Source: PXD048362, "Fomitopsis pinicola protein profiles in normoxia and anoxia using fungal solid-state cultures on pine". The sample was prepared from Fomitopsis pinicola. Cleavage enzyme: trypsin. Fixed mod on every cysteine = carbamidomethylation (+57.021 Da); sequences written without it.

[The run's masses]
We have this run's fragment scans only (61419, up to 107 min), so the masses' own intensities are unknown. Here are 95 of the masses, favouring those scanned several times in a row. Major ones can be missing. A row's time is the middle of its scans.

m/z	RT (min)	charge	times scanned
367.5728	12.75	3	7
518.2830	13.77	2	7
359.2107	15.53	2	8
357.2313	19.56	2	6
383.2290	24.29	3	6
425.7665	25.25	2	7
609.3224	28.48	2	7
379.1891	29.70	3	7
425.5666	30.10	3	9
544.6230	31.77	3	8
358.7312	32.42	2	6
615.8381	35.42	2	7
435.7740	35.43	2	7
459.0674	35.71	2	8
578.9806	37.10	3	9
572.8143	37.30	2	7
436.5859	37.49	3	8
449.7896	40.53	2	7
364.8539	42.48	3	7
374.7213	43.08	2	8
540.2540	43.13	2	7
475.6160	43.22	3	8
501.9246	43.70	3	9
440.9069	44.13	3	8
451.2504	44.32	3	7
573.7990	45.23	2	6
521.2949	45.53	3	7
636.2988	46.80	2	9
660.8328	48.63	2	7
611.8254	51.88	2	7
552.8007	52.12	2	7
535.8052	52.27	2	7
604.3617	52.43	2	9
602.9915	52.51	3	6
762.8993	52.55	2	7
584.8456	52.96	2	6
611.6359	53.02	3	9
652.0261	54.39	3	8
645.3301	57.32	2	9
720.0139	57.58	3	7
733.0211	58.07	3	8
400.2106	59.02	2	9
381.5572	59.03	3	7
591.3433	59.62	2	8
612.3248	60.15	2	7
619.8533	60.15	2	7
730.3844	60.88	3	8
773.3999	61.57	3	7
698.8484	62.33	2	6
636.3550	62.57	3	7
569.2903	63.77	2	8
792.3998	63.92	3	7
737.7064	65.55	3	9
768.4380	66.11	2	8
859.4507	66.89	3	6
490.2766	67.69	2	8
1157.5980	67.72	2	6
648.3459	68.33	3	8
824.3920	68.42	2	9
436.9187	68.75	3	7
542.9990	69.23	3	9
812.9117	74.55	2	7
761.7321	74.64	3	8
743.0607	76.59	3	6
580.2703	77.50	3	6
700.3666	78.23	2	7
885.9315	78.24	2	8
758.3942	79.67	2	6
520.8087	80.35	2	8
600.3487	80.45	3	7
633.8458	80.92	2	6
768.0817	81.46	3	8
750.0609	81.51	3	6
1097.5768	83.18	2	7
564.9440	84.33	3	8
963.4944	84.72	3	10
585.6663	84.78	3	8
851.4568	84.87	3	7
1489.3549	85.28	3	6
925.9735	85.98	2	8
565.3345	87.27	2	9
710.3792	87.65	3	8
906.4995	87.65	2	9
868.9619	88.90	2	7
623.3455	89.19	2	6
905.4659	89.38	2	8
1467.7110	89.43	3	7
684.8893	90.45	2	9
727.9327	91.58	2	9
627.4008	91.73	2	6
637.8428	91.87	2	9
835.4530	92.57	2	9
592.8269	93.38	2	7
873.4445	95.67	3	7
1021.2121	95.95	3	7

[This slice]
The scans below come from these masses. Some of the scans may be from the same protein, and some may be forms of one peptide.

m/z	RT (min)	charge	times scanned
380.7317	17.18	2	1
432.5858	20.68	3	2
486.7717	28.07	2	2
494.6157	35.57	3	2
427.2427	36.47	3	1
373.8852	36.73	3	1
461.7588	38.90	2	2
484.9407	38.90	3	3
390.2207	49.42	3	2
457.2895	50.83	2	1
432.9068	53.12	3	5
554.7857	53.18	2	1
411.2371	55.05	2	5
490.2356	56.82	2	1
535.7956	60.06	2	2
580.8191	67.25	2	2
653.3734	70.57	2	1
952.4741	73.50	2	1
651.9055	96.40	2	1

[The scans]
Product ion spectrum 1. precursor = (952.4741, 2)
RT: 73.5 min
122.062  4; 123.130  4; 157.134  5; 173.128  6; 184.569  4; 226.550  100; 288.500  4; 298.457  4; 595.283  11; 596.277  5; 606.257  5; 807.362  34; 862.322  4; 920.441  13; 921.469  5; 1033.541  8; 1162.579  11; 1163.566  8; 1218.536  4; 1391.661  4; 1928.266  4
Peptide call: ALSDQNLELIPDYEQR (confidence 0.90)
Labelled peaks: a2 = 157.134; y4 = 595.283; y6 = 807.362; y7 = 920.441; y8 = 1033.541; y9 = 1162.579

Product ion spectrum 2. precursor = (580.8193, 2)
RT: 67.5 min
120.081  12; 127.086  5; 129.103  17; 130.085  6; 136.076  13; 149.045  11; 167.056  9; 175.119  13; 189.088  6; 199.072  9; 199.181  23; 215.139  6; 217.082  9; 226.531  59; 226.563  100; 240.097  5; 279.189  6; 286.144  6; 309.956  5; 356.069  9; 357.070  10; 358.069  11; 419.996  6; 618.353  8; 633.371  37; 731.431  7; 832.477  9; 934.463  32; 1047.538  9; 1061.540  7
Peptide call: LLGEDPTLFR (confidence 0.90)
Labelled peaks: immonium F = 120.081; y1 = 175.119; a2 = 199.181; y5 = 633.371; y8 = 934.463; y9 = 1047.538

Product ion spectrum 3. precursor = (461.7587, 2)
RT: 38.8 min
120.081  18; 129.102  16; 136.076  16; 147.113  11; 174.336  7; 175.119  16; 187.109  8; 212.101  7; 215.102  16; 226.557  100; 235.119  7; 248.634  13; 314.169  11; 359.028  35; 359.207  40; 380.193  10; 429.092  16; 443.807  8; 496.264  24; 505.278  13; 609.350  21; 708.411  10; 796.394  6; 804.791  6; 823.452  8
Peptide call: VDVLHPSR (confidence 0.99)
Labelled peaks: y1 = 175.119; a2 = 187.109; b2 = 215.102; y4++ = 248.634; b3 = 314.169; y3 = 359.207; y4 = 496.264; y5 = 609.350; y6 = 708.411; y7 = 823.452

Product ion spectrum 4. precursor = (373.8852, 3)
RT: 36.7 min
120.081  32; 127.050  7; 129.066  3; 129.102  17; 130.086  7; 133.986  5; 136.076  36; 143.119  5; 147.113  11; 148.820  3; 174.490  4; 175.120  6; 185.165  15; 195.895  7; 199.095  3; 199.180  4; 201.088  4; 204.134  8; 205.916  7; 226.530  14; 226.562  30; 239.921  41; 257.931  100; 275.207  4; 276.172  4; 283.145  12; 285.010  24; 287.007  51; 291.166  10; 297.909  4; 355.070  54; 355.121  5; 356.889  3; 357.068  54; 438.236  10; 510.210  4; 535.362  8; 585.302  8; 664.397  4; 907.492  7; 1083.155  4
Peptide call: VIGDAELFKK (confidence 0.85) or anything else (confidence 0.15)
Labelled peaks: immonium F = 120.081; y1-H2O = 129.102; y1-NH3 = 130.086; y1 = 147.113; a2 = 185.165; y2 = 275.207; b5-H2O = 438.236; y4 = 535.362; y5 = 664.397; y8 = 907.492

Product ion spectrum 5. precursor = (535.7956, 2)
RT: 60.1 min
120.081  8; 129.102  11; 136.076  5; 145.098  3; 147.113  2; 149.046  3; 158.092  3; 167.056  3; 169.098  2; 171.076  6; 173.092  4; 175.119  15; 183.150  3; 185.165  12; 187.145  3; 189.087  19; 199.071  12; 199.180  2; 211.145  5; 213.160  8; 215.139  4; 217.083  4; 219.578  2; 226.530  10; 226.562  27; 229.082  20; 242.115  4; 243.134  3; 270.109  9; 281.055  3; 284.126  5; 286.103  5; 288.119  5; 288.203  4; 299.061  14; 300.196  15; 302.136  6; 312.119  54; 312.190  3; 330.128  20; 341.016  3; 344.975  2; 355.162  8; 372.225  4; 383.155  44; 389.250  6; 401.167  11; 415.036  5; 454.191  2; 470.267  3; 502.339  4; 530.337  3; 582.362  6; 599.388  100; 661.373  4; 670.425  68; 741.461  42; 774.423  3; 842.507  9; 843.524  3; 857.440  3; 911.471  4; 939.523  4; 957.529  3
Peptide call: (ac)-ADTAAPITIR (confidence 0.99)
Labelled peaks: int. TA-CO = 145.098; y1-NH3 = 158.092; int. AP = 169.098; int. TA = 173.092; y1 = 175.119; int. PI-CO = 183.150; int. IT-CO = 187.145; int. DT-CO = 189.087; int. DT-H2O = 199.071; int. PI = 211.145; int. IT = 215.139; int. DT = 217.083; b2 = 229.082; int. DTA-H2O = 270.109; int. DTA = 288.119; y2 = 288.203; y5++ = 300.196; a3 = 302.136; b3-H2O = 312.119; int. PIT = 312.190; b3 = 330.128; y3-NH3 = 372.225; b4-H2O = 383.155; y3 = 389.250; b4 = 401.167; b5-H2O = 454.191; y9-H2O++ = 470.267; y4 = 502.339; y5-NH3 = 582.362; y5 = 599.388; y6 = 670.425; y7 = 741.461; y8 = 842.507; y9-H2O = 939.523; y9 = 957.529

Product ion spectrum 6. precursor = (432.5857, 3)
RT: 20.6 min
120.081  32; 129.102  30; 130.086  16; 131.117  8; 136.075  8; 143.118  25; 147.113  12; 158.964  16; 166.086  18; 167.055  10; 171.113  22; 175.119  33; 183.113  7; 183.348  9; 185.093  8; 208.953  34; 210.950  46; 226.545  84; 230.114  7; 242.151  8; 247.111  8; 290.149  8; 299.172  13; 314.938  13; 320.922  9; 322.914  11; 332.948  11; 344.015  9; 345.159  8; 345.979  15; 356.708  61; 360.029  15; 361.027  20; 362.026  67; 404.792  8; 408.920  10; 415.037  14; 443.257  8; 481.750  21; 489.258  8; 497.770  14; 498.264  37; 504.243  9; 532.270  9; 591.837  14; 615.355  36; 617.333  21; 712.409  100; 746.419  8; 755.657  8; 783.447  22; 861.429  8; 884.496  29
Peptide call: LGLQTAPPKTNR (confidence 0.99)
Labelled peaks: a2 = 143.118; b2 = 171.113; y1 = 175.119; y5-H2O++ = 299.172; y6++ = 356.708; y9-H2O++ = 497.770; y9-NH3++ = 498.264; y11++ = 591.837; y5 = 615.355; y6 = 712.409; y7 = 783.447; y8 = 884.496

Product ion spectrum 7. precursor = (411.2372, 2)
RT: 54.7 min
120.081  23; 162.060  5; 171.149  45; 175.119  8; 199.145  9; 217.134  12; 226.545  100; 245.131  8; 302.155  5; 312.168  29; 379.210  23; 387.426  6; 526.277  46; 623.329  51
Peptide call: VVPFGFR (confidence 0.98)
Labelled peaks: immonium F = 120.081; a2 = 171.149; y1 = 175.119; b2 = 199.145; y5++ = 312.168; y3 = 379.210; y4 = 526.277; y5 = 623.329

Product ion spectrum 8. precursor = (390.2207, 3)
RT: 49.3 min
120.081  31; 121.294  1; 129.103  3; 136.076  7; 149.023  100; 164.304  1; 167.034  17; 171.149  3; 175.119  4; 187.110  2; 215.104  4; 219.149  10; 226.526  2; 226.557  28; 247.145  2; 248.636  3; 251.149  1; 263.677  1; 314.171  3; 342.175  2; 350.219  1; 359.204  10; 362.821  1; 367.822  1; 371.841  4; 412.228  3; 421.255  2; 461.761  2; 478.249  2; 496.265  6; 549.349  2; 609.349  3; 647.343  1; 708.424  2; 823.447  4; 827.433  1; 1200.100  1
Relative to scan 3, this peptide measures about 246.14 Da heavier. Recurring here: that scan's y1, y3, y4, y4++, y5, y6 and y7.
Peptide call: FVVDVLHPSR (confidence 0.99)
Labelled peaks: immonium F = 120.081; y1 = 175.119; a2 = 219.149; b2 = 247.145; y4++ = 248.636; int. VVD = 314.171; y3-NH3 = 342.175; int. VLH = 350.219; y3 = 359.204; y7++ = 412.228; y8++ = 461.761; y4-H2O = 478.249; y4 = 496.265; y5 = 609.349; y6 = 708.424; y7 = 823.447

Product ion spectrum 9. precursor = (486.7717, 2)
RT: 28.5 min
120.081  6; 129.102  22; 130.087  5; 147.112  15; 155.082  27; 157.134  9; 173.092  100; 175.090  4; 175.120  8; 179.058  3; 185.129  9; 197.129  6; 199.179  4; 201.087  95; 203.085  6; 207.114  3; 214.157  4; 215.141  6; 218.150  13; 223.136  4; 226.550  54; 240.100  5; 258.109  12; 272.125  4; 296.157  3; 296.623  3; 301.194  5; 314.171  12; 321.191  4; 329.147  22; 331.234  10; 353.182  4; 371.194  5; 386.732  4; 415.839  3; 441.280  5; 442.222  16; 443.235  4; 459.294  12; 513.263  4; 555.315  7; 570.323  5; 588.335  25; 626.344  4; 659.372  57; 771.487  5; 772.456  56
Peptide call: AELAEQLAK (confidence 0.99)
Labelled peaks: y1-H2O = 129.102; y1-NH3 = 130.087; y1 = 147.112; int. LA-CO = 157.134; a2 = 173.092; int. LA = 185.129; b2 = 201.087; y2 = 218.150; int. EQ-H2O = 240.100; int. EQ = 258.109; b3 = 314.171; int. AEQ = 329.147; y3 = 331.234; int. EQL-H2O = 353.182; int. EQL = 371.194; y7++ = 386.732; y4-H2O = 441.280; y4 = 459.294; y5-H2O = 570.323; y5 = 588.335; y6 = 659.372; y7 = 772.456

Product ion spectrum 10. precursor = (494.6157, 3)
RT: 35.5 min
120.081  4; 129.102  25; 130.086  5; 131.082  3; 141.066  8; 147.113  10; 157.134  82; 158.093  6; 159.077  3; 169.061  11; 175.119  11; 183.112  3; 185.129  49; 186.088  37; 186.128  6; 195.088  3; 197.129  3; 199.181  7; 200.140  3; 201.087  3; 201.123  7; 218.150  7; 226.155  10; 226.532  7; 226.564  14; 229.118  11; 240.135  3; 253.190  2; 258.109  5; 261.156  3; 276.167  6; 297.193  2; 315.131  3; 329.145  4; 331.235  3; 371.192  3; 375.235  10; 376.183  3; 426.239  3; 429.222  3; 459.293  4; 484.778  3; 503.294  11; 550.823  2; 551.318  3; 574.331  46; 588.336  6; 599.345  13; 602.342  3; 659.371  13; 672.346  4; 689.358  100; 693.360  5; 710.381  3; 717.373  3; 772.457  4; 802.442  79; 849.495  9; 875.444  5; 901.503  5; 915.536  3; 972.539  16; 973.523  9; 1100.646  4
Relative to scan 9, the neutral mass is about 509.30 Da heavier. Shared peaks include that scan's y1, y2, y3, y4, y5, y6 and y7. Shifted by that mass: that scan's b2 to 710.381 (b7 here).
Peptide call: ANVPKAELAEQLAK (confidence 0.99)
Labelled peaks: y1-H2O = 129.102; y1-NH3 = 130.086; y1 = 147.113; a2 = 158.093; b2-NH3 = 169.061; b2 = 186.088; y2-H2O = 200.140; y2-NH3 = 201.123; y2 = 218.150; int. PKA = 297.193; int. AEQ = 329.145; y3 = 331.235; int. EQL = 371.192; y4 = 459.293; y10++ = 550.823; y5 = 588.336; y11++ = 599.345; y6 = 659.371; b7-NH3 = 693.360; b7 = 710.381; y7 = 772.457; y8 = 901.503; y9 = 972.539; y10 = 1100.646
Likely co-fragmented peptide: ALIDAQVTR (2+, m/z 493.78): y1 = 175.119; b2 = 185.129; y2 = 276.167; y3 = 375.235; y4 = 503.294; y5 = 574.331; y6 = 689.358; y7 = 802.442

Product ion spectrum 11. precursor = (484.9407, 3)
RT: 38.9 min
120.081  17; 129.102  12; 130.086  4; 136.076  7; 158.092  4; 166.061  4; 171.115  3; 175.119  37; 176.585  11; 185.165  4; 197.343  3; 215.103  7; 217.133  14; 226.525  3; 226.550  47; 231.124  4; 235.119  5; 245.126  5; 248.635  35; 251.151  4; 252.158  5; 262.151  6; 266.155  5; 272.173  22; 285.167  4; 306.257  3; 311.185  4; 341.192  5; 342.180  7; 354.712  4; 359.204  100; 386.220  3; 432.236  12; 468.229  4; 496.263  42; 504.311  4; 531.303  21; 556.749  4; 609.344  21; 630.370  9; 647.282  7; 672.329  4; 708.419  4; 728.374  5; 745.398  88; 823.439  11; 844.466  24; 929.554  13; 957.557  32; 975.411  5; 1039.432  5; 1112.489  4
Relative to scan 8, the neutral mass is about 284.16 Da heavier. Recurring here: scan 8's y1, y3, y4, y4++, y5, y6 and y7. Shifted by that mass: scan 8's b2 to 531.303 (b4 here).
Peptide call: RQFVVDVLHPSR (confidence 0.99)
Labelled peaks: immonium F = 120.081; y1-NH3 = 158.092; y1 = 175.119; int. VD = 215.103; int. HP = 235.119; y2-NH3 = 245.126; y4++ = 248.635; int. LH = 251.151; y2 = 262.151; b4++ = 266.155; b2 = 285.167; y3-H2O = 341.192; y3-NH3 = 342.180; y6++ = 354.712; y3 = 359.204; b3 = 432.236; y4 = 496.263; b4 = 531.303; y5 = 609.344; b5 = 630.370; y6 = 708.419; b6-NH3 = 728.374; b6 = 745.398; y7 = 823.439; b7 = 844.466; a8 = 929.554; b8 = 957.557

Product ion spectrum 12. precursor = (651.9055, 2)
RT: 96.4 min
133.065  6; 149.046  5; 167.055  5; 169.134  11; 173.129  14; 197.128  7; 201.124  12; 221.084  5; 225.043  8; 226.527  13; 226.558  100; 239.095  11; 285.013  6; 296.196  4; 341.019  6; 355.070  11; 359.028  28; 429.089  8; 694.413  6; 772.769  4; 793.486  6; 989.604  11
Peptide call: SLLPVVVFTLSK (confidence 0.90)
Labelled peaks: a2 = 173.129; b2 = 201.124; b3-H2O = 296.196; y6 = 694.413; y7 = 793.486; y9 = 989.604

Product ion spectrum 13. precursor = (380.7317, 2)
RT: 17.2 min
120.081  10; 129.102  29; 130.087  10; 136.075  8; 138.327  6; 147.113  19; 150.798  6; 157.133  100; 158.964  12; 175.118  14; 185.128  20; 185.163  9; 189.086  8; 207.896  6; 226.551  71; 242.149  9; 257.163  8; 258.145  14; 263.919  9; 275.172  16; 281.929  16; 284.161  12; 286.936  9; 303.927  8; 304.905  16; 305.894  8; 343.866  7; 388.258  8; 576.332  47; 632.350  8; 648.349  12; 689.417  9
Peptide call: ALSTLQK (confidence 0.90)
Labelled peaks: y1-H2O = 129.102; y1-NH3 = 130.087; y1 = 147.113; a2 = 157.133; b2 = 185.128; int. ST = 189.086; int. LQ = 242.149; y2-H2O = 257.163; y2-NH3 = 258.145; y2 = 275.172; y3 = 388.258; y5 = 576.332; y6 = 689.417

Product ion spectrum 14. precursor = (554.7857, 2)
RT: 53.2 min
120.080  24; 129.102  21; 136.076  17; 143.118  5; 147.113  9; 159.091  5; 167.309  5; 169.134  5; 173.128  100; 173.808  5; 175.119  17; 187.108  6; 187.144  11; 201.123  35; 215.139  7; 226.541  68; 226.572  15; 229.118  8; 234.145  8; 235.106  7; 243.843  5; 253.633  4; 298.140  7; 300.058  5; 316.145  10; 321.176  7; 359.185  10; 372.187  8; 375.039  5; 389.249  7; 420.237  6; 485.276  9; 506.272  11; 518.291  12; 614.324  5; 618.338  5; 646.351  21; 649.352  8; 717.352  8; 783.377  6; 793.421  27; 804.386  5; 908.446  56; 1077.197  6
Peptide call: SLDFQETLR (confidence 0.99)
Labelled peaks: immonium F = 120.080; a2 = 173.128; y1 = 175.119; int. TL-CO = 187.144; b2 = 201.123; int. TL = 215.139; int. LD = 229.118; b3-H2O = 298.140; b3 = 316.145; y3 = 389.249; y4 = 518.291; y5 = 646.351; y6 = 793.421; y7 = 908.446

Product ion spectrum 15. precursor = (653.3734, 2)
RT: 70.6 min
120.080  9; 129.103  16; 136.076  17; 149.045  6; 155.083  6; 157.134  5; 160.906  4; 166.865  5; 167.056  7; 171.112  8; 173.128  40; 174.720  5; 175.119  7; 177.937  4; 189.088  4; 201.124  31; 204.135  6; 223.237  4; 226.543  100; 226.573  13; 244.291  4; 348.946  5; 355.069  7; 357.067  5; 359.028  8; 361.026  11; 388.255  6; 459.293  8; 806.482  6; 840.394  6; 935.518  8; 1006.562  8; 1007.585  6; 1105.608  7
Peptide call: TVVAEYAIALAGK (confidence 0.99)
Labelled peaks: y1-H2O = 129.103; immonium Y = 136.076; a2 = 173.128; b2 = 201.124; y2 = 204.135; y4 = 388.255; y5 = 459.293; y8 = 806.482; y9 = 935.518; y10 = 1006.562; y11 = 1105.608

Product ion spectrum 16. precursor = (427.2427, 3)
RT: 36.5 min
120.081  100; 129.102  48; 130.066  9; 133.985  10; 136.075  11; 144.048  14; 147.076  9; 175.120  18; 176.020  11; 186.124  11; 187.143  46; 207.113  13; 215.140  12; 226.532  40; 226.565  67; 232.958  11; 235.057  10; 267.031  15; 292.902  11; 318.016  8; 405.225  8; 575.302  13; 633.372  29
Peptide call: no reliable match

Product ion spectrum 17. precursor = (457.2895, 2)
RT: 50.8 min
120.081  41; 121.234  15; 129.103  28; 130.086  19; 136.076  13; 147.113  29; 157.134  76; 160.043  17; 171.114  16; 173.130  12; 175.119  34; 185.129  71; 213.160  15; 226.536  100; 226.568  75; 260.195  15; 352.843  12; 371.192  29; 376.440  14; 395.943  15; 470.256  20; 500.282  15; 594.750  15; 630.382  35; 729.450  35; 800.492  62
Peptide call: IAVLQELK (confidence 0.99)
Labelled peaks: y1-H2O = 129.103; y1-NH3 = 130.086; y1 = 147.113; a2 = 157.134; int. AV = 171.114; b2 = 185.129; int. VL = 213.160; y2 = 260.195; int. LQE = 371.192; y5 = 630.382; y6 = 729.450; y7 = 800.492

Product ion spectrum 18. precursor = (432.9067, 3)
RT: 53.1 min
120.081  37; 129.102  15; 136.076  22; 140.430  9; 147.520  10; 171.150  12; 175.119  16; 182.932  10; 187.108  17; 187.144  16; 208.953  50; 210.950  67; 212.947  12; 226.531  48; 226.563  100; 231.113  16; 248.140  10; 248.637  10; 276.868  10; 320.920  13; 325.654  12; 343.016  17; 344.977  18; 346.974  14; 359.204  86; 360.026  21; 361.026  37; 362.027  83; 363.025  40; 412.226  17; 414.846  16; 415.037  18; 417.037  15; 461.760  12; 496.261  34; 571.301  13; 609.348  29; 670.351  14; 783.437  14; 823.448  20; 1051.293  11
Against scan 8, the neutral mass is about 128.06 Da heavier. Shared peaks include that scan's y1, y3, y4, y4++, y5, y7, y7++ and y8++.
Peptide call: QFVVDVLHPSR (confidence 0.99)
Labelled peaks: immonium F = 120.081; y1 = 175.119; a2 = 248.140; y4++ = 248.637; y3 = 359.204; y7++ = 412.226; y8++ = 461.760; y4 = 496.261; y5 = 609.348; b6-H2O = 670.351; b7-H2O = 783.437; y7 = 823.448

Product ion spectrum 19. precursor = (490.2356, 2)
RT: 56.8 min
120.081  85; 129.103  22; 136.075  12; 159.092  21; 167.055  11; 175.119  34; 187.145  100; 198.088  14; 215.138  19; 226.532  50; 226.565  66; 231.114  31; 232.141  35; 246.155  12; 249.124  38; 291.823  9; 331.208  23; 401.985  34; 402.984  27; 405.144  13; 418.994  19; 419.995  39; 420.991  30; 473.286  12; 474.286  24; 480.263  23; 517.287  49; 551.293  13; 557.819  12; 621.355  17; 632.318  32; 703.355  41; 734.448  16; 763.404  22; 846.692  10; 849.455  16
Peptide call: EFADWVGR (confidence 0.99)
Labelled peaks: immonium F = 120.081; immonium W = 159.092; y1 = 175.119; y2 = 232.141; a2 = 249.124; y3 = 331.208; y4 = 517.287; y5 = 632.318; y6 = 703.355

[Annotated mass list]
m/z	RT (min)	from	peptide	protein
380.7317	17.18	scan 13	ALSTLQK	Antiviral helicase (S8EEM4)
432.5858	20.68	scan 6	LGLQTAPPKTNR	40S ribosomal protein S24 (S8EGT4)
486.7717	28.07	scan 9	AELAEQLAK	40S ribosomal protein S24 (S8EGT4)
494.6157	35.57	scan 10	ANVPKAELAEQLAK	40S ribosomal protein S24 (S8EGT4)
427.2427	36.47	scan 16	unassigned	-
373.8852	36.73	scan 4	VIGDAELFKK	Antiviral helicase (S8EEM4)
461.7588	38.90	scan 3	VDVLHPSR	40S ribosomal protein S24 (S8EGT4)
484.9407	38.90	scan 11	RQFVVDVLHPSR	40S ribosomal protein S24 (S8EGT4)
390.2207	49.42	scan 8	FVVDVLHPSR	40S ribosomal protein S24 (S8EGT4)
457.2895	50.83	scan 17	IAVLQELK	Antiviral helicase (S8EEM4)
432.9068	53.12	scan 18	QFVVDVLHPSR	40S ribosomal protein S24 (S8EGT4)
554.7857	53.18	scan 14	SLDFQETLR	Antiviral helicase (S8EEM4)
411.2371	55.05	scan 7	VVPFGFR	40S ribosomal protein S24 (S8EGT4)
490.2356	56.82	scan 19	EFADWVGR	Antiviral helicase (S8EEM4)
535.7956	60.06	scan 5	(ac)-ADTAAPITIR	40S ribosomal protein S24 (S8EGT4)
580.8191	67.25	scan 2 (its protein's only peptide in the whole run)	LLGEDPTLFR	Protein kinase domain-containing protein (S8DYG9) (rests on one peptide)
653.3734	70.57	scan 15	TVVAEYAIALAGK	Antiviral helicase (S8EEM4)
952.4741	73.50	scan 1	ALSDQNLELIPDYEQR	Antiviral helicase (S8EEM4)
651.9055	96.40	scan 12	SLLPVVVFTLSK	Antiviral helicase (S8EEM4)

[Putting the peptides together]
- Scans 1, 4, 12, 13, 14, 15, 17 and 19: 8 peptides of Antiviral helicase (FOMPIDRAFT_1158982, S8EEM4, Fomitopsis schrenkii). These scans cover residues 315-327, 440-447, 576-587, 803-809, 986-994, 1037-1060 and 1208-1217 of its 1237 residues.
- Scans 3, 5, 6, 7, 8, 9, 10, 11 and 18: 9 peptides of 40S ribosomal protein S24 (FOMPIDRAFT_1114147, S8EGT4, Fomitopsis schrenkii). These scans cover residues 3-12, 25-50, 59-65 and 98-109 of its 138 residues.